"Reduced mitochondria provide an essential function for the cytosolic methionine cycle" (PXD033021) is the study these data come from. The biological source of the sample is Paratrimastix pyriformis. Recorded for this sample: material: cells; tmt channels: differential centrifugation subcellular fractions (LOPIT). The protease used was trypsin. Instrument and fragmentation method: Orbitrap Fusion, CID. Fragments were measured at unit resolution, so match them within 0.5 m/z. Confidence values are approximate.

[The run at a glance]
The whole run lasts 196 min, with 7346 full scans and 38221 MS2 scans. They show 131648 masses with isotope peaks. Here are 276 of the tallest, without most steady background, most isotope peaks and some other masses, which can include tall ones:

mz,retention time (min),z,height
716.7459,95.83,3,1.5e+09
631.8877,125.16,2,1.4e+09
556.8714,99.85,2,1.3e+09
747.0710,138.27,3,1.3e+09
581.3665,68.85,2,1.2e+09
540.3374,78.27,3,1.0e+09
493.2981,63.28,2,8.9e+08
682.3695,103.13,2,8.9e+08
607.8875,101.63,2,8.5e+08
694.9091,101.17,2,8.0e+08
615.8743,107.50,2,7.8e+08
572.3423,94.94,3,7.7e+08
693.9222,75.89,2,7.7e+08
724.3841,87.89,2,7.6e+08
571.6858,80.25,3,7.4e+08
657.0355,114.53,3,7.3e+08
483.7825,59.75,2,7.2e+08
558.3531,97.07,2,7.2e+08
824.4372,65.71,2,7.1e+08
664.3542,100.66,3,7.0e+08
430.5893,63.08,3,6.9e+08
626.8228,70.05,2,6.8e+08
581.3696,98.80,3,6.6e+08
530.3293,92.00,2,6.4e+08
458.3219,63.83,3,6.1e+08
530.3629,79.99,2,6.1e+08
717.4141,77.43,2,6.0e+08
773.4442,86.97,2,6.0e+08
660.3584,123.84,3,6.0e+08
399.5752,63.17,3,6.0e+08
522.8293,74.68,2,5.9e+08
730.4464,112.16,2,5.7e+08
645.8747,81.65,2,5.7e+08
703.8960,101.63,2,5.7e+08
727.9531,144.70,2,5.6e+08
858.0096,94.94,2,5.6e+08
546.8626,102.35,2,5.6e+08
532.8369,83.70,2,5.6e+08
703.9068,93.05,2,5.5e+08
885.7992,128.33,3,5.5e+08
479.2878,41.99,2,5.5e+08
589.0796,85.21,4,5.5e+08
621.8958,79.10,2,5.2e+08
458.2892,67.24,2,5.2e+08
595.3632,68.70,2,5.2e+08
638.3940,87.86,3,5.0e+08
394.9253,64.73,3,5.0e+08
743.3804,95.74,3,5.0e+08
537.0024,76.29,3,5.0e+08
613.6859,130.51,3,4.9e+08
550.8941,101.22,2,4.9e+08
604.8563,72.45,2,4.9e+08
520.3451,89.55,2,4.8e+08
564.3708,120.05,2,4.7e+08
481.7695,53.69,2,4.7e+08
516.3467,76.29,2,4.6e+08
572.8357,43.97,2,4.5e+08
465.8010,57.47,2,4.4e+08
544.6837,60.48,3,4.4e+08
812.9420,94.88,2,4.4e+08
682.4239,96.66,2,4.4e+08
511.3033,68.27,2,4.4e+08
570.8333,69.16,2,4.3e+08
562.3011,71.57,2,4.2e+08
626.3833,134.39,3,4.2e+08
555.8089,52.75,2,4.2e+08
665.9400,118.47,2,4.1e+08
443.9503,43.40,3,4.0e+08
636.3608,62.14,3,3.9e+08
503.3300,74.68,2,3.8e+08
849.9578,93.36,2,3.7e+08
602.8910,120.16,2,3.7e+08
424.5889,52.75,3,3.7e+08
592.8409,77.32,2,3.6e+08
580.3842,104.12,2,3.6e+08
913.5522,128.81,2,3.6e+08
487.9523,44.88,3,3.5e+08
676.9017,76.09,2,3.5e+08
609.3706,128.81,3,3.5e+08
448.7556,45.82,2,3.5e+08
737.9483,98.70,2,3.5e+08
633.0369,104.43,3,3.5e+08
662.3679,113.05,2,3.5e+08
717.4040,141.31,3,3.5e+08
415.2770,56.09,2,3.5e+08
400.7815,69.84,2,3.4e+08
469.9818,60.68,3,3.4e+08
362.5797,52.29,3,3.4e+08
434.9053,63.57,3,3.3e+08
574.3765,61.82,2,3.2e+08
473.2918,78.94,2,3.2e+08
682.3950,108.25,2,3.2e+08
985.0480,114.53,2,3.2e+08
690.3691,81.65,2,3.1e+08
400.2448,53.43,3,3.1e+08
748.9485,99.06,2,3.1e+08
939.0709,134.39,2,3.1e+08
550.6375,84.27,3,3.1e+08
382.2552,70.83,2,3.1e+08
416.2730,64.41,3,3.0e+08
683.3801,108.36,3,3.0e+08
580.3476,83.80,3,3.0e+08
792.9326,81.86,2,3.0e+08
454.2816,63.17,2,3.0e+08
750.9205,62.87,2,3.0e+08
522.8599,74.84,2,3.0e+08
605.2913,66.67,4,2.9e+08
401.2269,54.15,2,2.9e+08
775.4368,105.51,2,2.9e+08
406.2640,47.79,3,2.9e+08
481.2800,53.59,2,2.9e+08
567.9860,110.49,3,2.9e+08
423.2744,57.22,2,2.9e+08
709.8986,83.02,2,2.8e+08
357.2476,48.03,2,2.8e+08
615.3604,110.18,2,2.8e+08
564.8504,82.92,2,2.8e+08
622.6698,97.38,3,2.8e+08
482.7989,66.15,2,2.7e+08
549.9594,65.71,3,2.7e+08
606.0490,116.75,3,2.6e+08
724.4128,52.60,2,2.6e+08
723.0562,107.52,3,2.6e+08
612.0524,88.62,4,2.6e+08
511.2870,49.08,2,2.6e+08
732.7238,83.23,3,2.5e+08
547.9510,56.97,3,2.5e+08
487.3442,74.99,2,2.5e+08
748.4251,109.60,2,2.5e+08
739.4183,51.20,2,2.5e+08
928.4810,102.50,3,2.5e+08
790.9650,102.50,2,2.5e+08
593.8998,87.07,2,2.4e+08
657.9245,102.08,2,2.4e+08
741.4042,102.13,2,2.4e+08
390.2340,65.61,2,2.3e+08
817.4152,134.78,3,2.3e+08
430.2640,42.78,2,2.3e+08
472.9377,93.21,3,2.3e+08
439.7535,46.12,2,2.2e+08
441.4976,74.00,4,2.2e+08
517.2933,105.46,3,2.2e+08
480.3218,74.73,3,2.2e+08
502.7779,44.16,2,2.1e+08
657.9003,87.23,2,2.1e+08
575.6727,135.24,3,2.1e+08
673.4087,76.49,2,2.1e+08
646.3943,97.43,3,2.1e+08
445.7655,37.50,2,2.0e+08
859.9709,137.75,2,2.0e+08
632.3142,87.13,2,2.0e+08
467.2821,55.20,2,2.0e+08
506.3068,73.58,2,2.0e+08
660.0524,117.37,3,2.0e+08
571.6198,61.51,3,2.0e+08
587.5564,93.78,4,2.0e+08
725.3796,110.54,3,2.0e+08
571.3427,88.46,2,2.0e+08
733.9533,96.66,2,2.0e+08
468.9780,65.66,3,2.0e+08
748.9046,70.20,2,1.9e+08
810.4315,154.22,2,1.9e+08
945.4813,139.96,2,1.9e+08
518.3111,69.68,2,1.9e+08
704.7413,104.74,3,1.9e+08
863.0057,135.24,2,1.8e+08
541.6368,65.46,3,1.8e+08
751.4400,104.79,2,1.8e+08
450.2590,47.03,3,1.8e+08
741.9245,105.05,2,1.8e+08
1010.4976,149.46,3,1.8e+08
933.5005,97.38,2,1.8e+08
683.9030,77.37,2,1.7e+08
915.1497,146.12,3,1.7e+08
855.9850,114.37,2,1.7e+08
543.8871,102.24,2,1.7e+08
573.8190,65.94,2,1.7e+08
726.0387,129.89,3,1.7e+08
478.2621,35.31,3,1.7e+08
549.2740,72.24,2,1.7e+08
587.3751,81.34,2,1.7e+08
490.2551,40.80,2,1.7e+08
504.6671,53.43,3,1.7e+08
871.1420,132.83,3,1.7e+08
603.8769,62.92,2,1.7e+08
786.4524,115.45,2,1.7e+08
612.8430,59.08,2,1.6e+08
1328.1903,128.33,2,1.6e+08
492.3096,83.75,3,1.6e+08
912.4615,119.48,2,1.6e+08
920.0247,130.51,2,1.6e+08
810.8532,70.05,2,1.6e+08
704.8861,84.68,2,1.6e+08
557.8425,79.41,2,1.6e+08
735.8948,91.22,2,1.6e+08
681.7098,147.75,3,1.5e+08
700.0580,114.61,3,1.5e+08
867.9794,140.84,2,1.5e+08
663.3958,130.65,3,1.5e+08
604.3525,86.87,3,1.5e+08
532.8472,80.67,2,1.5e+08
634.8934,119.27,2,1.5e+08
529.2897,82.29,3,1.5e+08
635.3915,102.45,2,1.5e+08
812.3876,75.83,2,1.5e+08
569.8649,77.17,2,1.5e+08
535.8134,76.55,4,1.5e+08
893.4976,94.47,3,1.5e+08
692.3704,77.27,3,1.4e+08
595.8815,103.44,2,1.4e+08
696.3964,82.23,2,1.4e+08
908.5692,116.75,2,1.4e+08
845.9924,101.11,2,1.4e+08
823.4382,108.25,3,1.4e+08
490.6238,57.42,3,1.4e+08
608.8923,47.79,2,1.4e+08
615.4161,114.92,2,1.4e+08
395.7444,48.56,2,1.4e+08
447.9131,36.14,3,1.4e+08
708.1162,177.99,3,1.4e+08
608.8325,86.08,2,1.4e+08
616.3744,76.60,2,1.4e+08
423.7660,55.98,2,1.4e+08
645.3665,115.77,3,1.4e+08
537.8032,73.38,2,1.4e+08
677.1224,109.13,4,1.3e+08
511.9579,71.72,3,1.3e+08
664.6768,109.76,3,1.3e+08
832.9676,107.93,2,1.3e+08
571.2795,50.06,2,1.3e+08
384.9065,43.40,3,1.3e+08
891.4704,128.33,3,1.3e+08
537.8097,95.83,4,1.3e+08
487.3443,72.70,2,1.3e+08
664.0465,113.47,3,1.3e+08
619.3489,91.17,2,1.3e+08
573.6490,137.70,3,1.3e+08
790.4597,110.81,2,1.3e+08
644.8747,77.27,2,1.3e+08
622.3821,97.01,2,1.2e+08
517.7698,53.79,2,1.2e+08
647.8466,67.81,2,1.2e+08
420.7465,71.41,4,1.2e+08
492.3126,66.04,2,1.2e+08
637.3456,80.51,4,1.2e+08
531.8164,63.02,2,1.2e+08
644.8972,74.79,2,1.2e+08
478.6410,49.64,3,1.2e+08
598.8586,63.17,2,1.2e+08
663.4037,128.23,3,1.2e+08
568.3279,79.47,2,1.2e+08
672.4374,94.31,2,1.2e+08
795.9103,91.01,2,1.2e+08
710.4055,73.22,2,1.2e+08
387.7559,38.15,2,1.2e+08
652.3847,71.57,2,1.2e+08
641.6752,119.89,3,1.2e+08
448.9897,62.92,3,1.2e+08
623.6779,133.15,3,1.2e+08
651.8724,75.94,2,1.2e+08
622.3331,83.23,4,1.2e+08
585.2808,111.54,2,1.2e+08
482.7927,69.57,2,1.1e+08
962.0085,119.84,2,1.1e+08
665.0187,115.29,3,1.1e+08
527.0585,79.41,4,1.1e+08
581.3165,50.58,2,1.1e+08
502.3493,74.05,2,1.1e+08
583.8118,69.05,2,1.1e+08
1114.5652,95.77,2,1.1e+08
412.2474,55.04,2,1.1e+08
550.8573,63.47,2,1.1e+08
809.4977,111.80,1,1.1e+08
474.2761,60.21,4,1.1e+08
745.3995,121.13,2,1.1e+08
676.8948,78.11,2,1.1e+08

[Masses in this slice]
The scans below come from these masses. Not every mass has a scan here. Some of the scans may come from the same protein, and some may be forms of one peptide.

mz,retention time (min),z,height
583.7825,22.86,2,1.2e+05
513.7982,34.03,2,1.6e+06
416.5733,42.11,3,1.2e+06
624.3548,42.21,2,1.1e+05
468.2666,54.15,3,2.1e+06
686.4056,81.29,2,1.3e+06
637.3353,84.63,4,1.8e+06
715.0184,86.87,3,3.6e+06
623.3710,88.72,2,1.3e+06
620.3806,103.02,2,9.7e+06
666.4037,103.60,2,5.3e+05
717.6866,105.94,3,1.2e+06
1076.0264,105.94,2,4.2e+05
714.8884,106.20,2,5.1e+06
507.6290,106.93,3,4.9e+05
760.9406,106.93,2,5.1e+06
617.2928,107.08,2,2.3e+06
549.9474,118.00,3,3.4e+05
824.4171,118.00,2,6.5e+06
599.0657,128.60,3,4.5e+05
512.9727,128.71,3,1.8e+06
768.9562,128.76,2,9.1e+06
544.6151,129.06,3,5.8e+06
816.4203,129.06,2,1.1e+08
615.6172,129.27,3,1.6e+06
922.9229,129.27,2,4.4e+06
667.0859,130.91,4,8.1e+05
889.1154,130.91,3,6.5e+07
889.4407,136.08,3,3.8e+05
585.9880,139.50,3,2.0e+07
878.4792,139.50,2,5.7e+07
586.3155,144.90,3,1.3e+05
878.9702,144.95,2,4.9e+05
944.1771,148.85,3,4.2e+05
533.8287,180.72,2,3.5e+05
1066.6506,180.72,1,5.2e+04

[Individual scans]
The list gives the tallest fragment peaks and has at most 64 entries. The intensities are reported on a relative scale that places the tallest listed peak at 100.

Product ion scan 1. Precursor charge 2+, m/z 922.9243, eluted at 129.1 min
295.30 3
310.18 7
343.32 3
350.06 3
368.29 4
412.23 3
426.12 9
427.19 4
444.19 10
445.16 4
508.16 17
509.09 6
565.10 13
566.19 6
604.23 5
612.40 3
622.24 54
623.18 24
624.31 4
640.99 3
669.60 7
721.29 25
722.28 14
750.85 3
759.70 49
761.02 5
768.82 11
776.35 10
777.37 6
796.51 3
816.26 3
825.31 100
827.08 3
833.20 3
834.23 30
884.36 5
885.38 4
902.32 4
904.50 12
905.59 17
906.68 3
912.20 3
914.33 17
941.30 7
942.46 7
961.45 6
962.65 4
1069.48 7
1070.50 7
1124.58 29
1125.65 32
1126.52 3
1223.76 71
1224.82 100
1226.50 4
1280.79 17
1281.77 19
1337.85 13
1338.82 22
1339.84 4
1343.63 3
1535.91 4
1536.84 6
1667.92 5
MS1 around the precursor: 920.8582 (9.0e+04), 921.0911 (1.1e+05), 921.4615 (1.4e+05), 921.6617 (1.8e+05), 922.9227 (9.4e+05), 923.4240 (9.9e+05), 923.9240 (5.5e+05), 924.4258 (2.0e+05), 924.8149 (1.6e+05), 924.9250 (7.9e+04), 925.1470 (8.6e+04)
Assignment: [TMT6plex]-IC[Carbamidomethyl]C[Carbamidomethyl]LGAGYVGGPTMC[Carbamidomethyl]
Confidence: near certain, 99%
From: UDP-glucose 6-dehydrogenase (PAPYR_8989, A0ABQ8U9G9)
Fragment assignments: y2 at 310.18; b1 at 343.32; y4 at 508.16; y4 isotope at 509.09; y5 at 565.10; y5 isotope at 566.19; y6-H2O at 604.23; y6 at 622.24; y6 isotope at 623.18; y7 at 721.29; y7 isotope at 722.28; b4 at 776.35; y8 at 884.36; y8 isotope at 885.38; b6 at 904.50; y9 at 941.30; b7 at 961.45; y11 at 1069.48; b8 at 1124.58; b9 at 1223.76; b10 at 1280.79; b11 at 1337.85; b13 at 1535.91

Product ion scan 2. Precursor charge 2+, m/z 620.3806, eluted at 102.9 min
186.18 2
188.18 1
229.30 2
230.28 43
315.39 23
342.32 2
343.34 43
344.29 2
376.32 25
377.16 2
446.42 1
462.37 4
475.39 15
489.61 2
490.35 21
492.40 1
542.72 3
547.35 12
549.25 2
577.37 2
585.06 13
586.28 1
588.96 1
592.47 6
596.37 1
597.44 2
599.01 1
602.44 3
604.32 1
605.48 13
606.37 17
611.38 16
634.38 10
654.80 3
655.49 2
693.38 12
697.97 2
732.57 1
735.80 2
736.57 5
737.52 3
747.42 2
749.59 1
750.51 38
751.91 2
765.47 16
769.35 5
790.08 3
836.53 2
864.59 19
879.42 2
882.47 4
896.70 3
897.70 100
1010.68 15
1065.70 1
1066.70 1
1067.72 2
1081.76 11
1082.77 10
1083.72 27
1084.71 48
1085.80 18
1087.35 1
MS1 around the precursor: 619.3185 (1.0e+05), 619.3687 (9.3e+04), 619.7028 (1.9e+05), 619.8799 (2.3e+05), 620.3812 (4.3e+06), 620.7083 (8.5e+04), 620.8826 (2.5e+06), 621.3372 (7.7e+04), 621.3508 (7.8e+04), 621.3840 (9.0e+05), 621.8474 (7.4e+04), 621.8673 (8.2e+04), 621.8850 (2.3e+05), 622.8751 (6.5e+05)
Assignment: [TMT6plex]-IFGSMVK[TMT6plex]
Confidence: near certain, 99%
From: UDP-glucose 6-dehydrogenase (PAPYR_8989, A0ABQ8U9G9)
Fragment assignments: a1 at 315.39; b1 at 343.34; y1 at 376.32; y1 isotope at 377.16; a2 at 462.37; y2 at 475.39; b2 at 490.35; b3 at 547.35; y3 at 606.37; parent-H2O++ at 611.38; b4 at 634.38; y4 at 693.38; b5-H2O at 747.42; y5 at 750.51; b5 at 765.47; b6 at 864.59; y6 at 897.70

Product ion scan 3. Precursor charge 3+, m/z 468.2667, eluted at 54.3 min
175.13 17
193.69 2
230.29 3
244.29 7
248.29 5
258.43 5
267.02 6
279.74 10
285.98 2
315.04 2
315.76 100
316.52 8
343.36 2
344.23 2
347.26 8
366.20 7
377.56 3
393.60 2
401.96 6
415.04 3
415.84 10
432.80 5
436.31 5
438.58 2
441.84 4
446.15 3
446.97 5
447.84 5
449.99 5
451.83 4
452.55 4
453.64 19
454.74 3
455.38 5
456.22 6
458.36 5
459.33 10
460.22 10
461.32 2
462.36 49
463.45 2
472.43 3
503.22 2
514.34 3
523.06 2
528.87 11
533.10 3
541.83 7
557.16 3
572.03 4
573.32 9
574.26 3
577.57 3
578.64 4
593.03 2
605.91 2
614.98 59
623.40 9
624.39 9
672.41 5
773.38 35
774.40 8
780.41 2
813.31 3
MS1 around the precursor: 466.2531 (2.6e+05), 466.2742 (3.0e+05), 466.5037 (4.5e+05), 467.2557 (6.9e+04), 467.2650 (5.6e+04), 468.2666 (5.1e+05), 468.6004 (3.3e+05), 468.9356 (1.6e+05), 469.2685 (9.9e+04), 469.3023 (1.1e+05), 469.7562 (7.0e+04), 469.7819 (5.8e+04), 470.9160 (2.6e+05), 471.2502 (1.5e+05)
Assignment: [TMT6plex]-REDTVIIGDR
Confidence: near certain, 99%
From: Dihydroxyacetone phosphatase (PAPYR_3417, A0ABQ8UMI4)
Fragment assignments: y1 at 175.13; b3++ at 315.76; y3 at 347.26; b5++ at 415.84; y4 at 460.22; y4 isotope at 461.32; parent-H2O+++ at 462.36; b7++ at 528.87; y5 at 573.32; y5 isotope at 574.26; b9++ at 614.98; y6 at 672.41; y7 at 773.38; y7 isotope at 774.40

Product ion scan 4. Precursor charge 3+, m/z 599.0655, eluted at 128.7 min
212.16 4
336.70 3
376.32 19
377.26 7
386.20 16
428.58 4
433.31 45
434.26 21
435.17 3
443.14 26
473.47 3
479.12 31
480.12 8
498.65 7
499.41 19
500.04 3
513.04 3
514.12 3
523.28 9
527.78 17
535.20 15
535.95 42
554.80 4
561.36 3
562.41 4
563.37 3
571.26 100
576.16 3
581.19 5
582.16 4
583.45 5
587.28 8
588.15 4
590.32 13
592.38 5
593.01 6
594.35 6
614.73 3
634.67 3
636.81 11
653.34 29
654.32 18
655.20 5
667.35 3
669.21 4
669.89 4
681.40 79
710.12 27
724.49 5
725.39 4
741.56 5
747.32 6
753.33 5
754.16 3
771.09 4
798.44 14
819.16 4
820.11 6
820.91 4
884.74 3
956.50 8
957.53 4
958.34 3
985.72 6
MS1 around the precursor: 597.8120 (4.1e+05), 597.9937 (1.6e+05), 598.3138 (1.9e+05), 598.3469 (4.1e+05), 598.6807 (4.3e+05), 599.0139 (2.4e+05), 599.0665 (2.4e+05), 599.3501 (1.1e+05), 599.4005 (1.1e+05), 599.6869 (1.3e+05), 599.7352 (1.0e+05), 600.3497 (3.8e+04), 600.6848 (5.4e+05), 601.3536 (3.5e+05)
Assignment: [TMT6plex]-K[TMT6plex]IAILGFAFK[TMT6plex]
Confidence: near certain, 99%
From: a variant or close relative of UDP-glucose 6-dehydrogenase (PAPYR_8989, A0ABQ8U9G9)
Fragment assignments: y1 at 376.32; b3++ at 386.20; b4++ at 443.14; b5++ at 499.41; y2 at 523.28; b6++ at 527.78; b1 at 587.28; b1 isotope at 588.15; y3 at 594.35; b8++ at 636.81; y4 at 741.56; y5 at 798.44; b4 at 884.74

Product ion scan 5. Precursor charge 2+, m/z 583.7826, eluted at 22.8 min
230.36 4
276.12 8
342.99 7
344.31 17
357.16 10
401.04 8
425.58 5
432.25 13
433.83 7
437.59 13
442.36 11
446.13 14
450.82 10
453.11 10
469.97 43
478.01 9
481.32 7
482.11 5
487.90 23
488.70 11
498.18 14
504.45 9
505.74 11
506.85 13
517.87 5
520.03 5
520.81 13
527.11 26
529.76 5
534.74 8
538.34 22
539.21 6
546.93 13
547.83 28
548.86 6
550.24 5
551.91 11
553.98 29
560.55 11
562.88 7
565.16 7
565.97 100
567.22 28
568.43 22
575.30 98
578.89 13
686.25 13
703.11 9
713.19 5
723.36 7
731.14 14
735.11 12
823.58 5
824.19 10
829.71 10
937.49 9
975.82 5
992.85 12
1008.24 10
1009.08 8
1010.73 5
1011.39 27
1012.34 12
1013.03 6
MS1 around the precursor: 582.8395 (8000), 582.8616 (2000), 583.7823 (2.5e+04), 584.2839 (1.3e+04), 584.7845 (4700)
Assignment: [TMT6plex]-NHSYC[Carbamidomethyl]TR
Confidence: likely, 65%
From: Ribosomal protein L34e (PAPYR_1275, A0ABQ8USI9), if the peptide is right
Fragment assignments: y2 at 276.12; b1 at 344.31; b2 at 481.32; b3-H2O at 550.24; y5 at 686.25; y6 at 823.58

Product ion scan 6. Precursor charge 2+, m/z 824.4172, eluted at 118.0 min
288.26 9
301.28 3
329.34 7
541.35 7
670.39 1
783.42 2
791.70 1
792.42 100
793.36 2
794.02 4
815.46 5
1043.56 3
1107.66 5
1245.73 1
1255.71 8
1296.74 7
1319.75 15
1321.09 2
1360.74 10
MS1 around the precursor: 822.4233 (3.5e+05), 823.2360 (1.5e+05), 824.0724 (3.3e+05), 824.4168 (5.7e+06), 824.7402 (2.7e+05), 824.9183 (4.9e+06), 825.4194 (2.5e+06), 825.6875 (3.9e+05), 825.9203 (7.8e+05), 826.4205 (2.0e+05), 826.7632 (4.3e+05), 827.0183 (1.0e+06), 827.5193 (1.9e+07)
Assignment: [TMT6plex]-VPDELM[Oxidation]WEDLR
Confidence: near certain, 99%
From: UDP-glucose 6-dehydrogenase (PAPYR_8989, A0ABQ8U9G9)
Fragment assignments: y2 at 288.26; a1 at 301.28; b1 at 329.34; b3 at 541.35; b4 at 670.39; b5 at 783.42; parent-H2O++ at 815.46; y8 at 1107.66; b8 at 1245.73; y10 at 1319.75; b9 at 1360.74

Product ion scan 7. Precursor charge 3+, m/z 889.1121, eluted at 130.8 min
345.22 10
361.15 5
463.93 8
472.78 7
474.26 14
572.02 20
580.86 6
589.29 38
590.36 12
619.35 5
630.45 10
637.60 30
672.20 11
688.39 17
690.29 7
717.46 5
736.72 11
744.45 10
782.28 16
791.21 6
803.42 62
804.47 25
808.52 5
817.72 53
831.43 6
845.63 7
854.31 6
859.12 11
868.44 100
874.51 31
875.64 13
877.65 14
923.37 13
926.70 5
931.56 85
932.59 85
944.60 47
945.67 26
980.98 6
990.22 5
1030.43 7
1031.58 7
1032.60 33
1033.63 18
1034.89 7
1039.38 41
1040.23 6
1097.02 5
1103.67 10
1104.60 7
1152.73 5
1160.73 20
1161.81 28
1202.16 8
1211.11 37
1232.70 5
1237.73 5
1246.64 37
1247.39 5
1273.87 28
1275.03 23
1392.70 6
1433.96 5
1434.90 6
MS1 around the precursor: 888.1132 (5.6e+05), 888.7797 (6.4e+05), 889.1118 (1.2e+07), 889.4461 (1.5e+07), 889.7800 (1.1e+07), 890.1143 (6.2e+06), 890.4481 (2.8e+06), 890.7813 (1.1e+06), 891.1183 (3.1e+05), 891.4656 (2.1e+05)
Assignment: [TMT6plex]-ISSINSISELC[Carbamidomethyl]EATGADVDEVAR
Confidence: near certain, 99%
From: UDP-glucose 6-dehydrogenase (PAPYR_8989, A0ABQ8U9G9)
Fragment assignments: y3 at 345.22; y4 at 474.26; y5 at 589.29; y5 isotope at 590.36; b4 at 630.45; b10++ at 637.60; y6 at 688.39; b11++ at 717.46; b5 or y14-H2O++ at 744.45; b12++ at 782.28; y7 at 803.42; y7 isotope at 804.47; b13-H2O++ at 808.52; b13++ or y15++ at 817.72; b6 at 831.43; b14-H2O++ at 859.12; b14++ at 868.44; y8 at 874.51; y8 isotope at 875.64; b7-H2O at 926.70; y9 at 931.56; b7 at 944.60; b7 isotope at 945.67; y10 at 1032.60; y10 isotope at 1033.63; b18++ at 1039.38; y11 at 1103.67; y11 isotope at 1104.60; b9 at 1160.73; y12 at 1232.70; b10 at 1273.87; b10 isotope at 1275.03; y13 at 1392.70

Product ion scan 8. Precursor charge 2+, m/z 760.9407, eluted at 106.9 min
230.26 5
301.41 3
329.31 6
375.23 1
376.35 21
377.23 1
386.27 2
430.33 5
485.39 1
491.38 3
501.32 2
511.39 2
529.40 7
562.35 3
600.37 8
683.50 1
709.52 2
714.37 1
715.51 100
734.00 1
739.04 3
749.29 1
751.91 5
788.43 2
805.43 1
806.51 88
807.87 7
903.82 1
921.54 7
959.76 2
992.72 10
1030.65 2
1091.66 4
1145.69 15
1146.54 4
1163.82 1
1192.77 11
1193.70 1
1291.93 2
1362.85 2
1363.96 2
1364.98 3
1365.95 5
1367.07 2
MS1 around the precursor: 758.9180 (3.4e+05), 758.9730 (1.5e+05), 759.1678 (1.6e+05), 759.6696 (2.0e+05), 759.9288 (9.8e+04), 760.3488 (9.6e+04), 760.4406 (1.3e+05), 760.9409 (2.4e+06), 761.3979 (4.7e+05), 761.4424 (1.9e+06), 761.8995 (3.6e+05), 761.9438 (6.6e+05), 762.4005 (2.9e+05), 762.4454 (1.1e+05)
Assignment: [TMT6plex]-VTVADPFADK[TMT6plex]
Confidence: near certain, 99%
From: a variant or close relative of UDP-glucose 6-dehydrogenase (PAPYR_8989, A0ABQ8U9G9)
Fragment assignments: a1 at 301.41; b1 at 329.31; y1 at 376.35; y1 isotope at 377.23; b2 at 430.33; y2 at 491.38; b3-H2O at 511.39; b3 at 529.40; y3 at 562.35; b4 at 600.37; y4 at 709.52; b5 at 715.51; parent-H2O++ at 751.91; y5 at 806.51; y6 at 921.54; y7 at 992.72; b8 at 1030.65; y8 at 1091.66; b9 at 1145.69; b9 isotope at 1146.54; y9 at 1192.77; y9 isotope at 1193.70

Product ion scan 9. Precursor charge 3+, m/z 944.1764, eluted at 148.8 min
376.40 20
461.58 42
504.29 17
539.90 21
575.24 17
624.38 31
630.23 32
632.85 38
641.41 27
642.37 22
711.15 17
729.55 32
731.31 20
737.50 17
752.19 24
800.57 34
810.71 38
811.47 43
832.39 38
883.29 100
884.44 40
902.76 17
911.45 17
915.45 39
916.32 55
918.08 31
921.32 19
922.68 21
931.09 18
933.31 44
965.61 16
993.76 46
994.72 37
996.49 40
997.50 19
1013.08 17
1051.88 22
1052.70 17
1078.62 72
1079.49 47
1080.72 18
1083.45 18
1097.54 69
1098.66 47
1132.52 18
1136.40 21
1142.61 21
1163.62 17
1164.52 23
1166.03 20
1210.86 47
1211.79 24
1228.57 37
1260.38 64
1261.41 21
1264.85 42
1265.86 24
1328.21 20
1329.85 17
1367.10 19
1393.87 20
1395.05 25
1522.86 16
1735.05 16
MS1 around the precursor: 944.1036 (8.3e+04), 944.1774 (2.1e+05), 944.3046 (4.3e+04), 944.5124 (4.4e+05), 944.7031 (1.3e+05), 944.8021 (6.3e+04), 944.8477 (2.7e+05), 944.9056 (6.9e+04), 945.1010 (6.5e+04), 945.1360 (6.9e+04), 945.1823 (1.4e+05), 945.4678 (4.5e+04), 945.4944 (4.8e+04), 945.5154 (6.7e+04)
Assignment: [TMT6plex]-GLTEVADYWEQVITINQHQK[TMT6plex]
Confidence: near certain, 99%
From: UDP-glucose 6-dehydrogenase (PAPYR_8989, A0ABQ8U9G9)
Fragment assignments: y1 at 376.40; y2 at 504.29; b8++ at 539.90; b4 at 630.23; y3 at 641.41; b5 at 729.55; b6 at 800.57; b12++ at 810.71; y5 at 883.29; y5 isotope at 884.44; b7 at 915.45; b14++ at 918.08; b15-H2O++ at 965.61; y6 at 996.49; y6 isotope at 997.50; y15++ at 1051.88; b8 at 1078.62; b8 isotope at 1079.49; y7 at 1097.54; y7 isotope at 1098.66; b18++ at 1164.52; y17++ at 1166.03; y8 at 1210.86; y8 isotope at 1211.79; b19++ at 1228.57; b9 at 1264.85; b9 isotope at 1265.86; b10 at 1393.87

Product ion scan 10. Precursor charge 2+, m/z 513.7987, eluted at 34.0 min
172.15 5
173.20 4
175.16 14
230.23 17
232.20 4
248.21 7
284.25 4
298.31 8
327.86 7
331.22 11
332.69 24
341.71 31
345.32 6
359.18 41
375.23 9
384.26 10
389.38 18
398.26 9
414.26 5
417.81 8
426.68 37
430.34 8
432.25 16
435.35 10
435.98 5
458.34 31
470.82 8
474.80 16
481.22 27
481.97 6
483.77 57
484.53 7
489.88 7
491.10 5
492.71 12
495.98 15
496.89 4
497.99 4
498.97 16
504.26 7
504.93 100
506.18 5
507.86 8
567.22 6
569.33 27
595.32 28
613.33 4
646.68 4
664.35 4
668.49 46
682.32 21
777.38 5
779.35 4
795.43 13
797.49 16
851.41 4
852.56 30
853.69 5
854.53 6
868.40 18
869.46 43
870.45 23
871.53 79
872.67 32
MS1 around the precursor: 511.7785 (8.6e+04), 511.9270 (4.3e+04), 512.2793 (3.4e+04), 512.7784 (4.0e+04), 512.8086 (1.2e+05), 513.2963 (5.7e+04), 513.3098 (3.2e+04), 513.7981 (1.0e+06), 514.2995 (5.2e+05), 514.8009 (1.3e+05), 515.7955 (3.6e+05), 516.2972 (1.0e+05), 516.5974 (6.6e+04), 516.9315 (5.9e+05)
Assignment: [TMT6plex]-EVHSLGR
Confidence: near certain, 99%
From: UDP-glucose 6-dehydrogenase (PAPYR_8989, A0ABQ8U9G9)
Fragment assignments: y1 at 175.16; y2 at 232.20; a1 at 331.22; b4++ at 341.71; y3 at 345.32; b1 at 359.18; b5++ at 398.26; y4-H2O at 414.26; b6++ at 426.68; a2 at 430.34; y4 at 432.25; b2 at 458.34; parent-H2O++ at 504.93; y5 at 569.33; b3 at 595.32; b4-H2O at 664.35; y6 at 668.49; b4 at 682.32; b5-H2O at 777.38; b5 at 795.43; b6 at 852.56; b6 isotope at 853.69

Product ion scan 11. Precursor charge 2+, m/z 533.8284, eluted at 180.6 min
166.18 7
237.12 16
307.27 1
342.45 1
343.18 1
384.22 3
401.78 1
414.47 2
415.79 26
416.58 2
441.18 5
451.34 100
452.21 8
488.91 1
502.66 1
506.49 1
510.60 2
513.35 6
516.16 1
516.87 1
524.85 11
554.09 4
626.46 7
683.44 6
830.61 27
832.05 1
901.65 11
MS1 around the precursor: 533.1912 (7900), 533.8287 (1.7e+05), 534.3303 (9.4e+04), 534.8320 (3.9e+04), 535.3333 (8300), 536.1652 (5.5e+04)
Assignment: [TMT6plex]-IAVLGFAF
Confidence: near certain, 99%
From: UDP-glucose 6-dehydrogenase (PAPYR_8989, A0ABQ8U9G9)
Fragment assignments: y1 at 166.18; y2 at 237.12; y3 at 384.22; y4 at 441.18; b3 at 513.35; parent-H2O++ at 524.85; y5 at 554.09; b4 at 626.46; b5 at 683.44; b6 at 830.61; b7 at 901.65

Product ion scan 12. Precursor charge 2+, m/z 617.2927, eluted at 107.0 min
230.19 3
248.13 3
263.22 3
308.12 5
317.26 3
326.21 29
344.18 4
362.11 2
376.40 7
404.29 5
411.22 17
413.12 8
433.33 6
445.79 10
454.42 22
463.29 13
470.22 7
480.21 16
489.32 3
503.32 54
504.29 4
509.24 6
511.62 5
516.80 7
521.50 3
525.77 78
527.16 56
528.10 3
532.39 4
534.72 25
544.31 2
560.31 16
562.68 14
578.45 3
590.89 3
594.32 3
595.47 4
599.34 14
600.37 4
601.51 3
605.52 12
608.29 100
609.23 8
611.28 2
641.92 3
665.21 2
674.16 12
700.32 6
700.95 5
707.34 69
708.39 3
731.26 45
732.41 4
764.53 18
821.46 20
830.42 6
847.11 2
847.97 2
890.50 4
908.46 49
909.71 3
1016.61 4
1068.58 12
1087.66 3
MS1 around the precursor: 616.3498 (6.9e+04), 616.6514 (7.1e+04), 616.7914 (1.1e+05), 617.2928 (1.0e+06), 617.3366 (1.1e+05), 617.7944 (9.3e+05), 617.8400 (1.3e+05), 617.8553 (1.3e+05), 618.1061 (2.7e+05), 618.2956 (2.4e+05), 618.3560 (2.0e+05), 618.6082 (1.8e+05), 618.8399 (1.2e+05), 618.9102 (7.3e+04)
Assignment: [TMT6plex]-SSVGFGGSC[Carbamidomethyl]F
Confidence: near certain, 99%
From: UDP-glucose 6-dehydrogenase (PAPYR_8989, A0ABQ8U9G9)
Fragment assignments: y2-H2O at 308.12; b1 at 317.26; y2 at 326.21; b2 at 404.29; y3 at 413.12; y4 at 470.22; b3 at 503.32; b3 isotope at 504.29; y5-H2O at 509.24; y5 at 527.16; y5 isotope at 528.10; a4 at 532.39; b4 at 560.31; parent-H2O++ at 608.29; y6 at 674.16; b5 at 707.34; b5 isotope at 708.39; y7 at 731.26; y7 isotope at 732.41; b6 at 764.53; b7 at 821.46; y8 at 830.42; b8-H2O at 890.50; b8 at 908.46; b9 at 1068.58

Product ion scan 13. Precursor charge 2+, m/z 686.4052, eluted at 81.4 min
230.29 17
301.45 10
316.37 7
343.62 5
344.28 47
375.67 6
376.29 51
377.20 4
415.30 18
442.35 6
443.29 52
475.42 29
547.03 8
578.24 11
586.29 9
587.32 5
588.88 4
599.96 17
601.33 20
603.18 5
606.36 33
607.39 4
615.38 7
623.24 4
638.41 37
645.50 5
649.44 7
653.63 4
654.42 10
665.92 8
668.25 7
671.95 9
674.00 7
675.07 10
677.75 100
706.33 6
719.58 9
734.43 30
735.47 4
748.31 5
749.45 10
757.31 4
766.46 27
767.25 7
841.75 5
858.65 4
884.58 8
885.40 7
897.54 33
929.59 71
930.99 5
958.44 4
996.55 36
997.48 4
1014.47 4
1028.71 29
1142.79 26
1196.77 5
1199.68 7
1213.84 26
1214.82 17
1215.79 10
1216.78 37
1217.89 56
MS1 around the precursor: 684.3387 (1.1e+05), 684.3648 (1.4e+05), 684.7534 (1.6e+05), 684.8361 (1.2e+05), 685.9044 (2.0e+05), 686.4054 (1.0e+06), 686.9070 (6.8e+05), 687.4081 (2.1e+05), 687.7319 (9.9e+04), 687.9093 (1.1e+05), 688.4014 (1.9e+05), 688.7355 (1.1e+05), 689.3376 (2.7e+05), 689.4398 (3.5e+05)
Assignment: [TMT6plex]-NVYQYVK[TMT6plex]
Confidence: near certain, 99%
From: Ribosomal protein L34e (PAPYR_1275, A0ABQ8USI9)
Fragment assignments: a1 at 316.37; b1 at 344.28; y1 at 376.29; y1 isotope at 377.20; a2 at 415.30; b2 at 443.29; y2 at 475.42; a3 at 578.24; b3 at 606.36; b3 isotope at 607.39; y3 at 638.41; parent-H2O++ at 677.75; b4 at 734.43; b4 isotope at 735.47; y4-NH3 at 749.45; y4 at 766.46; b5 at 897.54; y5 at 929.59; b6 at 996.55; b6 isotope at 997.48; y6 at 1028.71

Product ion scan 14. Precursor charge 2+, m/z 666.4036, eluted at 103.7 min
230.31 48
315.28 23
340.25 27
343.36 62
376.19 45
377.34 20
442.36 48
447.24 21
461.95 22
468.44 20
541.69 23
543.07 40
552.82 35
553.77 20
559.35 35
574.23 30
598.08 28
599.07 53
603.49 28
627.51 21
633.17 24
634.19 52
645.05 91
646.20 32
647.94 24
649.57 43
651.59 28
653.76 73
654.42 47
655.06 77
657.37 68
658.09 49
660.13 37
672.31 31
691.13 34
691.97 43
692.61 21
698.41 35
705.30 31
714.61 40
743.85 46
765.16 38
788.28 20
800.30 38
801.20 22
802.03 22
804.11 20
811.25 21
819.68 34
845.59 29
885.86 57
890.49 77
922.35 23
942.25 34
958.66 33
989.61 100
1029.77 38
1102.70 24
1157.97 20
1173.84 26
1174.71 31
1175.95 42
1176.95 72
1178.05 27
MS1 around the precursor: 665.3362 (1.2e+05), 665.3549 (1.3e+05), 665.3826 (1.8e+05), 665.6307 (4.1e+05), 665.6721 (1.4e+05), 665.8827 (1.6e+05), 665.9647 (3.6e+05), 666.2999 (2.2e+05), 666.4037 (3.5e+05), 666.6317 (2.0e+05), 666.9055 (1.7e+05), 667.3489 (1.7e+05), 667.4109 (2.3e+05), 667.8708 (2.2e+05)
Assignment: [TMT6plex]-LVANAFLAQR
Confidence: near certain, 99%
From: UDP-glucose 6-dehydrogenase (PAPYR_8989, A0ABQ8U9G9)
Fragment assignments: a1 at 315.28; b1 at 343.36; b2 at 442.36; b4 at 627.51; parent-H2O++ at 657.37; b5 at 698.41; y6 at 705.30; y7 at 819.68; b6 at 845.59; y8 at 890.49; b7 at 958.66; y9 at 989.61; b8 at 1029.77

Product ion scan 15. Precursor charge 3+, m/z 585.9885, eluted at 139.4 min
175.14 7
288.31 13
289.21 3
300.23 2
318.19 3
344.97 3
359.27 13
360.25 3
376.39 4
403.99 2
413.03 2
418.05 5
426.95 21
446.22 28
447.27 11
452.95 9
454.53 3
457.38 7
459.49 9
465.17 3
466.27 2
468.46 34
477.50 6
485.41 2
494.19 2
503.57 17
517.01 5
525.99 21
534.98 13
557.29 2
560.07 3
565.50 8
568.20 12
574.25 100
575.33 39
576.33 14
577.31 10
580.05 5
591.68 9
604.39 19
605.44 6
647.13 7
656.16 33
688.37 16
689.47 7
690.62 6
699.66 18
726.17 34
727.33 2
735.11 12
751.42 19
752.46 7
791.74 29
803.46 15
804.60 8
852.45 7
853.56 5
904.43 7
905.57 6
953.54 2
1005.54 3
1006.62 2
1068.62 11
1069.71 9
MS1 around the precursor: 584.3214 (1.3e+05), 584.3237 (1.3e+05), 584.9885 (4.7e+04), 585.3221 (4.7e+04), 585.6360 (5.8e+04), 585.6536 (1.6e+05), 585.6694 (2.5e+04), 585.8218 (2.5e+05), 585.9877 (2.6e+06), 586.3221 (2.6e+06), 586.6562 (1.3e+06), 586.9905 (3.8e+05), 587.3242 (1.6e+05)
Assignment: [TMT6plex]-NLFFTTDLESAIR
Confidence: near certain, 99%
From: UDP-glucose 6-dehydrogenase (PAPYR_8989, A0ABQ8U9G9)
Fragment assignments: y1 at 175.14; y2 or y5++ at 288.31; y6++ at 344.97; y3 at 359.27; y3 isotope at 360.25; b5++ at 426.95; y4 at 446.22; y4 isotope at 447.27; y8++ at 452.95; b2 at 457.38; b6-H2O++ at 468.46; b6++ at 477.50; y9++ at 503.57; b7-H2O++ at 525.99; b7++ at 534.98; y5-H2O at 557.29; y5 at 575.33; y5 isotope at 576.33; b8++ at 591.68; b3 at 604.39; b3 isotope at 605.44; b9++ at 656.16; y6 at 688.37; y6 isotope at 689.47; b10++ at 699.66; b11-H2O++ at 726.17; b11++ at 735.11; b4 at 751.42; b4 isotope at 752.46; b12++ at 791.74; y7 at 803.46; y7 isotope at 804.60; b5 at 852.45; b5 isotope at 853.56; y8 at 904.43; b6 at 953.54; y9 at 1005.54; y9 isotope at 1006.62; b7 at 1068.62; b7 isotope at 1069.71

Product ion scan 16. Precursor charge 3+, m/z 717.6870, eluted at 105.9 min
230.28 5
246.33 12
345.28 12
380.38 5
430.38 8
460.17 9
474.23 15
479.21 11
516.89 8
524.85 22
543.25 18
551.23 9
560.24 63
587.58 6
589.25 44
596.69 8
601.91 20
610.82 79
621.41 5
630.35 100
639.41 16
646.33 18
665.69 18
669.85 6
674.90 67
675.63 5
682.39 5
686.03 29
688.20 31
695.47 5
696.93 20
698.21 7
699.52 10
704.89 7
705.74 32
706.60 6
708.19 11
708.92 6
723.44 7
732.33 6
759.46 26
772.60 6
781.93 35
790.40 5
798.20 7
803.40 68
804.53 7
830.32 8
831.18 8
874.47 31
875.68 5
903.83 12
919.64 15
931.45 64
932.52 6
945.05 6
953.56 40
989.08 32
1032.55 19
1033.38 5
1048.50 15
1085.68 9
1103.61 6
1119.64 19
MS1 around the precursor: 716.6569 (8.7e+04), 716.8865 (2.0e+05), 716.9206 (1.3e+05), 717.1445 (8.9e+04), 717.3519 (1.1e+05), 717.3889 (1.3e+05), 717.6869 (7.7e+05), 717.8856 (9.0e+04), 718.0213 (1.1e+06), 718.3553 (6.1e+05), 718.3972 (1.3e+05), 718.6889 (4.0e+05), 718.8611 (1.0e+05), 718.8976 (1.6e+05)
Relative to scan 7, this peptide measures about 514.28 Da lighter. The peaks in common include scan 7's y3, y4, y5, y7, y8, y9, y10 and y11. Moved by the same mass, divided by the ion's charge: that scan's b7 to 430.38 (b2 here), b9 to 646.33 (b4 here), b10 to 759.46 (b5 here), b12++ to 524.85 (b7++ here), b14++ to 610.82 (b9++ here).
Assignment: [TMT6plex]-SISELC[Carbamidomethyl]EATGADVDEVAR
Confidence: near certain, 99%
From: UDP-glucose 6-dehydrogenase (PAPYR_8989, A0ABQ8U9G9)
Fragment assignments: y3 at 345.28; b2 at 430.38; y4 at 474.23; y10++ at 516.89; b7++ at 524.85; y11-H2O++ at 543.25; y5 at 589.25; b9-H2O++ at 601.91; b9++ at 610.82; b10-H2O++ at 630.35; b10++ at 639.41; b4 at 646.33; b11++ at 674.90; y13++ at 696.93; b12-H2O++ at 723.44; b12++ at 732.33; b5 at 759.46; b13++ at 781.93; y7 at 803.40; y7 isotope at 804.53; b14-H2O++ at 830.32; y8 at 874.47; b15++ at 903.83; b6 at 919.64; y9 at 931.45; y9 isotope at 932.52; b16++ at 953.56; b17++ at 989.08; y10 at 1032.55; y10 isotope at 1033.38; b7 at 1048.50; y11 at 1103.61; b8 at 1119.64

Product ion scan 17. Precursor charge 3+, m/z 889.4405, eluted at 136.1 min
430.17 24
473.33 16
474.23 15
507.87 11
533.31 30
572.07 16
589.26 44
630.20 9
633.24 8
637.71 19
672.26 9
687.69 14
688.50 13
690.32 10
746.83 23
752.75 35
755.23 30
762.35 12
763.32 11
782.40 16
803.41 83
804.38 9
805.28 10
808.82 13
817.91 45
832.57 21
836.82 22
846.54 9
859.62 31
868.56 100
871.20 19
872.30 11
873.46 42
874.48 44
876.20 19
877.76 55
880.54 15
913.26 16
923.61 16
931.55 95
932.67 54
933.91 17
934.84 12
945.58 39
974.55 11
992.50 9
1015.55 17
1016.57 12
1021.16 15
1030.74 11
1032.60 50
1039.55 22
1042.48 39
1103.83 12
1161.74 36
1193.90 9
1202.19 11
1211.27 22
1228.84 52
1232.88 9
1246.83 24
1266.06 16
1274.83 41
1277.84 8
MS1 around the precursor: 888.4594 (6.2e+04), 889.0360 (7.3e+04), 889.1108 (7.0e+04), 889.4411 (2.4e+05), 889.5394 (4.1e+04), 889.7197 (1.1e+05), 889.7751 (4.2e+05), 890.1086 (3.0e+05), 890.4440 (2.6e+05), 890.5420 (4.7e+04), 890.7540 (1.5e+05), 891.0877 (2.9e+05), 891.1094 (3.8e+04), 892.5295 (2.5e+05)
Relative to scan 7, this peptide measures about 0.99 Da heavier. Recurring here: that scan's b12++, b14++, b18++, y5, y7, y8 and y9.
Assignment: [TMT6plex]-ISSIN[Deamidated]SISELC[Carbamidomethyl]EATGADVDEVAR
Confidence: very likely, 90%
From: UDP-glucose 6-dehydrogenase (PAPYR_8989, A0ABQ8U9G9)
Fragment assignments: b2 at 430.17; y5 at 589.26; b12++ at 782.40; y7 at 803.41; y7 isotope at 804.38; y15++ or b13++ at 817.91; b6 at 832.57; b14-H2O++ at 859.62; b14++ at 868.56; y8 at 874.48; b16-H2O++ at 923.61; y9 at 931.55; b7 at 945.58; b8-NH3 or y10-NH3 at 1015.55; b18-H2O++ at 1030.74; y10 or b8 at 1032.60; b18++ at 1039.55; b9 or b20++ at 1161.74; b21-H2O++ at 1202.19; b21++ at 1211.27; b22++ or a10 at 1246.83; b10 at 1274.83

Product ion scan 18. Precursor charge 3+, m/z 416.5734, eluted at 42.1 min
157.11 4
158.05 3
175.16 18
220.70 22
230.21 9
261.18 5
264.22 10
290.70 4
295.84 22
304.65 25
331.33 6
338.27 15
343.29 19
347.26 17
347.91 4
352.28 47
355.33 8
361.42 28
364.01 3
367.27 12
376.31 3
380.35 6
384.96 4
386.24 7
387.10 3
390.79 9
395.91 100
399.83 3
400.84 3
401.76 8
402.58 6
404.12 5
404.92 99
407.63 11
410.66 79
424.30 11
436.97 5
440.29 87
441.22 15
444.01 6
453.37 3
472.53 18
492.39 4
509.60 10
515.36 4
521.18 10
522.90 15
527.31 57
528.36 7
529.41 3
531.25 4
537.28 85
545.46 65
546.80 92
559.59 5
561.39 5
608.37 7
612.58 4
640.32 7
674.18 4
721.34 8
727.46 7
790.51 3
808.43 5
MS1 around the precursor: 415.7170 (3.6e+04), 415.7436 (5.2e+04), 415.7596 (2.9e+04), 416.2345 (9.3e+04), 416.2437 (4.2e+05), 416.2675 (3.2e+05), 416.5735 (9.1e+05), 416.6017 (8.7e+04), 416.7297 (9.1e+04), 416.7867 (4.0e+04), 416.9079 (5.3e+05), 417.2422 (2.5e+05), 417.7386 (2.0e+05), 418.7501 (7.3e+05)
Assignment: [TMT6plex]-HGPSLSPPAR
Confidence: near certain, 99%
From: UDP-glucose 6-dehydrogenase (PAPYR_8989, A0ABQ8U9G9)
Fragment assignments: y1-H2O at 157.11; y1 at 175.16; y4++ at 220.70; b3++ at 261.18; y5++ at 264.22; b4++ at 304.65; y3 at 343.29; b5-H2O++ at 352.28; b5++ at 361.42; b1 at 367.27; b6-H2O++ at 395.91; b6++ at 404.92; parent-H2O+++ at 410.66; b2 at 424.30; y4 at 440.29; b7++ at 453.37; y5 at 527.31; b9++ at 537.28; b4 at 608.37; y6 at 640.32; b5 at 721.34; y7 at 727.46; b6-H2O at 790.51; b6 at 808.43

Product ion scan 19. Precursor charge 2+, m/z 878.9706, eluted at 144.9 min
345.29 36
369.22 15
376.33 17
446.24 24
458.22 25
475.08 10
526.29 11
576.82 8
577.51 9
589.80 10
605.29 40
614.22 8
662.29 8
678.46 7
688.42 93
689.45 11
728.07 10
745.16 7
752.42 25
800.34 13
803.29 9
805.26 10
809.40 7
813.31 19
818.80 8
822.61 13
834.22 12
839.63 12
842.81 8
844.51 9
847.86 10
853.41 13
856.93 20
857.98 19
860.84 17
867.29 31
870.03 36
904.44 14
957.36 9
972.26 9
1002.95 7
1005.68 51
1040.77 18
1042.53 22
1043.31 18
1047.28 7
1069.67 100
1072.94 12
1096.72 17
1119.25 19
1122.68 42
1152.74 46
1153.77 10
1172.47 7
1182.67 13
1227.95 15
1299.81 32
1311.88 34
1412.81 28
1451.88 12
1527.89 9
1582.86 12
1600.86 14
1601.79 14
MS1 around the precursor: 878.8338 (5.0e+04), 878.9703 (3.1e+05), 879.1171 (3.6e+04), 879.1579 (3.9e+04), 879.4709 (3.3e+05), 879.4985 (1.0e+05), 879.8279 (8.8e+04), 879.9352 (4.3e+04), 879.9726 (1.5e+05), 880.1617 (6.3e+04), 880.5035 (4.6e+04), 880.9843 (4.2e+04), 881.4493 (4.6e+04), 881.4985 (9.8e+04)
Relative to scan 15, this peptide measures about 0.98 Da heavier. Shared peaks include that scan's y4, y6, y7, y8 and y9.
Assignment: [TMT6plex]-N[Deamidated]LFFTTDLESAIR
Confidence: near certain, 99%
From: UDP-glucose 6-dehydrogenase (PAPYR_8989, A0ABQ8U9G9)
Fragment assignments: b1 at 345.29; y4 at 446.24; b2 at 458.22; y10++ at 576.82; a3 at 577.51; b3 at 605.29; y6 at 688.42; y6 isotope at 689.45; b4 at 752.42; y7 at 803.29; b5 at 853.41; parent-H2O++ at 870.03; y8 at 904.44; y9 at 1005.68; b7 at 1069.67; y10 at 1152.74; y10 isotope at 1153.77; b8 at 1182.67; y11 at 1299.81; b9 at 1311.88; y12 at 1412.81; b11-H2O at 1451.88; b12 at 1582.86

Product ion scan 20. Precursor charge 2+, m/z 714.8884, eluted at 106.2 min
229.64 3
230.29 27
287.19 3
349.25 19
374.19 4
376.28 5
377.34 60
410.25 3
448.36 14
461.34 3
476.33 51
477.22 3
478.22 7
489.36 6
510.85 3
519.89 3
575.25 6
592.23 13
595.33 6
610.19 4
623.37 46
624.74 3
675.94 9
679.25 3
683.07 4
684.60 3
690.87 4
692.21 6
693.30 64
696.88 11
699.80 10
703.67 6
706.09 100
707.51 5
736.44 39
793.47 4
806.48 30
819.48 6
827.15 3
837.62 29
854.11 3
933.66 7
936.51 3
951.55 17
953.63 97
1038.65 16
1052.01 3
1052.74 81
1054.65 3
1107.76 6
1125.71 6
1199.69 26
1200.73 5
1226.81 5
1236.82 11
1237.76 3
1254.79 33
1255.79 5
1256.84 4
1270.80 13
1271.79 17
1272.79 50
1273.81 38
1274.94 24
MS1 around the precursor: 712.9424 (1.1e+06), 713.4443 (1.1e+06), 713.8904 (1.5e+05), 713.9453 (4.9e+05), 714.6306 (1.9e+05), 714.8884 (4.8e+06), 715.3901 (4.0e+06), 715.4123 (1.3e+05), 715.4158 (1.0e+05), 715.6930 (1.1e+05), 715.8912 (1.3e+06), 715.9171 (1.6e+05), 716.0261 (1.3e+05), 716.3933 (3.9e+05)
Assignment: [TMT6plex]-FVFLTNSSER
Confidence: near certain, 99%
From: Dihydroxyacetone phosphatase (PAPYR_3417, A0ABQ8UMI4)
Fragment assignments: y2-NH3 at 287.19; a1 at 349.25; y3-NH3 at 374.19; b1 at 377.34; a2 at 448.36; y4-NH3 at 461.34; b2 at 476.33; b2 isotope at 477.22; y4 at 478.22; y5-NH3 at 575.25; y5 at 592.23; a3 at 595.33; b3 at 623.37; y6 at 693.30; parent-H2O++ at 706.09; b4 at 736.44; y7 at 806.48; b5-H2O at 819.48; b5 at 837.62; b6-H2O at 933.66; y8-NH3 at 936.51; b6 at 951.55; y8 at 953.63; b7 at 1038.65; y9 at 1052.74; b8-H2O at 1107.76; b8 at 1125.71; a9 at 1226.81; b9-H2O at 1236.82; b9 at 1254.79; b9 isotope at 1255.79

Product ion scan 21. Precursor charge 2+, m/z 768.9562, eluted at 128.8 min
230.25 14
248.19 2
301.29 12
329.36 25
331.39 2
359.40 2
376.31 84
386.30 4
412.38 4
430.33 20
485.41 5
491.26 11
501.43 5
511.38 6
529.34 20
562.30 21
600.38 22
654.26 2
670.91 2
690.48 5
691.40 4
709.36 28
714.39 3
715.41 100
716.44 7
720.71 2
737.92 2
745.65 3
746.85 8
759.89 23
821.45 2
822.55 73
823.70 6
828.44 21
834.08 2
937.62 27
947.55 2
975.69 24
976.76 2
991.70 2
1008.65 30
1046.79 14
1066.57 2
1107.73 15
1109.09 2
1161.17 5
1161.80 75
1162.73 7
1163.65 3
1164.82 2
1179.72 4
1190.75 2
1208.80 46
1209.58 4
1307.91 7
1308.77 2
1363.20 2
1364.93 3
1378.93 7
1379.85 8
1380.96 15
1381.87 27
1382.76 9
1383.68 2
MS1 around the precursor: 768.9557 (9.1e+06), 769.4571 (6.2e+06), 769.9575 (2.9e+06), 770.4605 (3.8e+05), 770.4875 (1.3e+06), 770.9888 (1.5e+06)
Assignment: [TMT6plex]-VTVADLFADK[TMT6plex]
Confidence: near certain, 99%
From: UDP-glucose 6-dehydrogenase (PAPYR_8989, A0ABQ8U9G9)
Fragment assignments: a1 at 301.29; b1 at 329.36; y1 at 376.31; b2-H2O at 412.38; b2 at 430.33; y2 at 491.26; a3 at 501.43; b3-H2O at 511.38; b3 at 529.34; y3 at 562.30; b4 at 600.38; y4 at 709.36; b5 at 715.41; b5 isotope at 716.44; parent-H2O++ at 759.89; y5 at 822.55; y5 isotope at 823.70; b6 at 828.44; y6 at 937.62; a7 at 947.55; b7 at 975.69; b7 isotope at 976.76; y7 at 1008.65; b8 at 1046.79; y8 at 1107.73; b9 at 1161.80; b9 isotope at 1162.73; y9-H2O at 1190.75; y9 at 1208.80

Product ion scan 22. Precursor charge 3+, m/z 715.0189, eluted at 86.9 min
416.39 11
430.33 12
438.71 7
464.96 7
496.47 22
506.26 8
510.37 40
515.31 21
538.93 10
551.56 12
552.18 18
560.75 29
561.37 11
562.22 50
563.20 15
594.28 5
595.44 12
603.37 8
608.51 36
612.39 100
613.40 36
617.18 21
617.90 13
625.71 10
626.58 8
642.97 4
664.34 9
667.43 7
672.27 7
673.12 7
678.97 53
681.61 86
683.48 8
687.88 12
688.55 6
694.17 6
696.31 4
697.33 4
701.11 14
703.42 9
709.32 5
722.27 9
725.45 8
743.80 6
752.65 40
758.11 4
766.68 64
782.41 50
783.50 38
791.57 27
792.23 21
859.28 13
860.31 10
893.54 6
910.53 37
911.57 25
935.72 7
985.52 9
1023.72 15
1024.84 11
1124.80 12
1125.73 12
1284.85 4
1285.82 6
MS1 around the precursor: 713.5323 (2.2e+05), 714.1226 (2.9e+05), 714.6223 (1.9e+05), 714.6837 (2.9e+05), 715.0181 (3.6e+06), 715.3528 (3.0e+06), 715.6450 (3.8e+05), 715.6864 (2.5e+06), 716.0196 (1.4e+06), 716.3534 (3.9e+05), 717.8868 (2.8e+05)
Assignment: [TMT6plex]-C[Carbamidomethyl]GDC[Carbamidomethyl]HC[Carbamidomethyl]TLQGIPQLVR
Confidence: near certain, 99%
From: Ribosomal protein L34e (PAPYR_1275, A0ABQ8USI9)
Fragment assignments: b5++ at 430.33; b6++ at 510.37; y4 at 515.31; b7++ at 560.75; b3 at 562.22; b3 isotope at 563.20; y5-H2O at 594.28; y5-NH3 at 595.44; b8-H2O++ at 608.51; y5 at 612.39; y5 isotope at 613.40; b8++ at 617.18; y11++ at 642.97; b9-H2O++ at 672.27; b9++ at 681.61; b4 at 722.27; y6 at 725.45; b11++ at 766.68; y7 at 782.41; y13++ at 791.57; b5 at 859.28; y8-NH3 at 893.54; y8 at 910.53; y8 isotope at 911.57; y9 at 1023.72; y9 isotope at 1024.84; y10 at 1124.80

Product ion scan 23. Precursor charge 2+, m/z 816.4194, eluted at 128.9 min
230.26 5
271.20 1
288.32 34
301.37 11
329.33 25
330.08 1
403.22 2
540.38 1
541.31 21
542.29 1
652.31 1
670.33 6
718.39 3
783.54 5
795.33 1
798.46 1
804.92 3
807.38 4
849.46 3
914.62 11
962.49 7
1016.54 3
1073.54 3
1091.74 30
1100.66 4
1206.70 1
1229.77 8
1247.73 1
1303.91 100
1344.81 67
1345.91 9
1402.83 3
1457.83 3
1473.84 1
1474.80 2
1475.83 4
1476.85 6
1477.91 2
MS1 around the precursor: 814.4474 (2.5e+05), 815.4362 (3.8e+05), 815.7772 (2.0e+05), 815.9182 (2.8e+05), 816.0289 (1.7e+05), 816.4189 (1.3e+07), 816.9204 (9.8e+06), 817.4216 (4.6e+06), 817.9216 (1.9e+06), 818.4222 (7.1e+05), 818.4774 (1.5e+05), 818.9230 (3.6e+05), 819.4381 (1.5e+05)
Compared with scan 6, the neutral mass is about 16.00 Da lighter. Shared peaks include scan 6's b1, b3, b4, b5 and y2. Moved by the same mass: scan 6's b8 to 1229.77, b9 to 1344.81, y8 to 1091.74, y10 to 1303.91.
Assignment: [TMT6plex]-VPDELMWEDLR
Confidence: near certain, 99%
From: UDP-glucose 6-dehydrogenase (PAPYR_8989, A0ABQ8U9G9)
Fragment assignments: y2 at 288.32; a1 at 301.37; b1 at 329.33; y3 at 403.22; b3 at 541.31; b3 isotope at 542.29; b4 at 670.33; y5 at 718.39; b5 at 783.54; parent-H2O++ at 807.38; y6 at 849.46; b6 at 914.62; y7 at 962.49; y8-H2O at 1073.54; y8 at 1091.74; b7 at 1100.66; b8 at 1229.77; y10 at 1303.91; b9 at 1344.81; b9 isotope at 1345.91; b10 at 1457.83

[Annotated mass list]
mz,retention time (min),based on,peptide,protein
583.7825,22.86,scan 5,[TMT6plex]-NHSYC[Carbamidomethyl]TR (uncertain),"Ribosomal protein L34e (A0ABQ8USI9), if the peptide is right"
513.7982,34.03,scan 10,[TMT6plex]-EVHSLGR,UDP-glucose 6-dehydrogenase (A0ABQ8U9G9)
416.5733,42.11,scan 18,[TMT6plex]-HGPSLSPPAR,UDP-glucose 6-dehydrogenase (A0ABQ8U9G9)
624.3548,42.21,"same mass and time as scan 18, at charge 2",[TMT6plex]-HGPSLSPPAR,UDP-glucose 6-dehydrogenase (A0ABQ8U9G9)
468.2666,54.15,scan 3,[TMT6plex]-REDTVIIGDR,Dihydroxyacetone phosphatase (A0ABQ8UMI4)
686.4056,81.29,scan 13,[TMT6plex]-NVYQYVK[TMT6plex],Ribosomal protein L34e (A0ABQ8USI9)
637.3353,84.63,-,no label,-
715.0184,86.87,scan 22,[TMT6plex]-C[Carbamidomethyl]GDC[Carbamidomethyl]HC[Carbamidomethyl]TLQGIPQLVR,Ribosomal protein L34e (A0ABQ8USI9)
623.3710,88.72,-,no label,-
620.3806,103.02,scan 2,[TMT6plex]-IFGSMVK[TMT6plex],UDP-glucose 6-dehydrogenase (A0ABQ8U9G9)
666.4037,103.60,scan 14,[TMT6plex]-LVANAFLAQR,UDP-glucose 6-dehydrogenase (A0ABQ8U9G9)
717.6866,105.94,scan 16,[TMT6plex]-SISELC[Carbamidomethyl]EATGADVDEVAR,UDP-glucose 6-dehydrogenase (A0ABQ8U9G9)
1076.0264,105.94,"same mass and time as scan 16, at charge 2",[TMT6plex]-SISELC[Carbamidomethyl]EATGADVDEVAR,UDP-glucose 6-dehydrogenase (A0ABQ8U9G9)
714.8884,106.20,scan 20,[TMT6plex]-FVFLTNSSER,Dihydroxyacetone phosphatase (A0ABQ8UMI4)
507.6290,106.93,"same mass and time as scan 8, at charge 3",[TMT6plex]-VTVADPFADK[TMT6plex],a variant or close relative of UDP-glucose 6-dehydrogenase (A0ABQ8U9G9)
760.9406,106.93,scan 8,[TMT6plex]-VTVADPFADK[TMT6plex],a variant or close relative of UDP-glucose 6-dehydrogenase (A0ABQ8U9G9)
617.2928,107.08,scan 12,[TMT6plex]-SSVGFGGSC[Carbamidomethyl]F,UDP-glucose 6-dehydrogenase (A0ABQ8U9G9)
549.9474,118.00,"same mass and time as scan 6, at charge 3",[TMT6plex]-VPDELM[Oxidation]WEDLR,UDP-glucose 6-dehydrogenase (A0ABQ8U9G9)
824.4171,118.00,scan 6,[TMT6plex]-VPDELM[Oxidation]WEDLR,UDP-glucose 6-dehydrogenase (A0ABQ8U9G9)
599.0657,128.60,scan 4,[TMT6plex]-K[TMT6plex]IAILGFAFK[TMT6plex],a variant or close relative of UDP-glucose 6-dehydrogenase (A0ABQ8U9G9)
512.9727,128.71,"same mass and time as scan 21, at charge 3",[TMT6plex]-VTVADLFADK[TMT6plex],UDP-glucose 6-dehydrogenase (A0ABQ8U9G9)
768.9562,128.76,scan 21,[TMT6plex]-VTVADLFADK[TMT6plex],UDP-glucose 6-dehydrogenase (A0ABQ8U9G9)
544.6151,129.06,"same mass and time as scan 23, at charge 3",[TMT6plex]-VPDELMWEDLR,UDP-glucose 6-dehydrogenase (A0ABQ8U9G9)
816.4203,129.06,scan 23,[TMT6plex]-VPDELMWEDLR,UDP-glucose 6-dehydrogenase (A0ABQ8U9G9)
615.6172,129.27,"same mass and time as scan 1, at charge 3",[TMT6plex]-IC[Carbamidomethyl]C[Carbamidomethyl]LGAGYVGGPTMC[Carbamidomethyl],UDP-glucose 6-dehydrogenase (A0ABQ8U9G9)
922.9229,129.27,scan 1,[TMT6plex]-IC[Carbamidomethyl]C[Carbamidomethyl]LGAGYVGGPTMC[Carbamidomethyl],UDP-glucose 6-dehydrogenase (A0ABQ8U9G9)
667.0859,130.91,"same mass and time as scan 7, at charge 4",[TMT6plex]-ISSINSISELC[Carbamidomethyl]EATGADVDEVAR,UDP-glucose 6-dehydrogenase (A0ABQ8U9G9)
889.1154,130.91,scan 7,[TMT6plex]-ISSINSISELC[Carbamidomethyl]EATGADVDEVAR,UDP-glucose 6-dehydrogenase (A0ABQ8U9G9)
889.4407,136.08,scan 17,[TMT6plex]-ISSIN[Deamidated]SISELC[Carbamidomethyl]EATGADVDEVAR,UDP-glucose 6-dehydrogenase (A0ABQ8U9G9)
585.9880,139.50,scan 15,[TMT6plex]-NLFFTTDLESAIR,UDP-glucose 6-dehydrogenase (A0ABQ8U9G9)
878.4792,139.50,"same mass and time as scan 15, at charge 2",[TMT6plex]-NLFFTTDLESAIR,UDP-glucose 6-dehydrogenase (A0ABQ8U9G9)
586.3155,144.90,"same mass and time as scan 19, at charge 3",[TMT6plex]-N[Deamidated]LFFTTDLESAIR,UDP-glucose 6-dehydrogenase (A0ABQ8U9G9)
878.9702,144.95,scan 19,[TMT6plex]-N[Deamidated]LFFTTDLESAIR,UDP-glucose 6-dehydrogenase (A0ABQ8U9G9)
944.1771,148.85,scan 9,[TMT6plex]-GLTEVADYWEQVITINQHQK[TMT6plex],UDP-glucose 6-dehydrogenase (A0ABQ8U9G9)
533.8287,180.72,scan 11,[TMT6plex]-IAVLGFAF,UDP-glucose 6-dehydrogenase (A0ABQ8U9G9)
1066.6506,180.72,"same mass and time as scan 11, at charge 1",[TMT6plex]-IAVLGFAF,UDP-glucose 6-dehydrogenase (A0ABQ8U9G9)

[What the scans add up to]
- Scans 1, 2, 4, 6, 7, 8, 9, 10, 11, 12, 14, 15, 16, 17, 18, 19, 21 and 23: 15 peptides of UDP-glucose 6-dehydrogenase (PAPYR_8989, A0ABQ8U9G9) or of its close relatives.
- Scans 3 and 20: 2 peptides of Dihydroxyacetone phosphatase (PAPYR_3417, A0ABQ8UMI4). These scans cover residues 63-72 and 222-231 of its 295 residues.
- Scans 13 and 22: 2 peptides of Ribosomal protein L34e (PAPYR_1275, A0ABQ8USI9). These scans cover residues 30-36 and 44-59 of its 118 residues. Scan 5 may belong here too.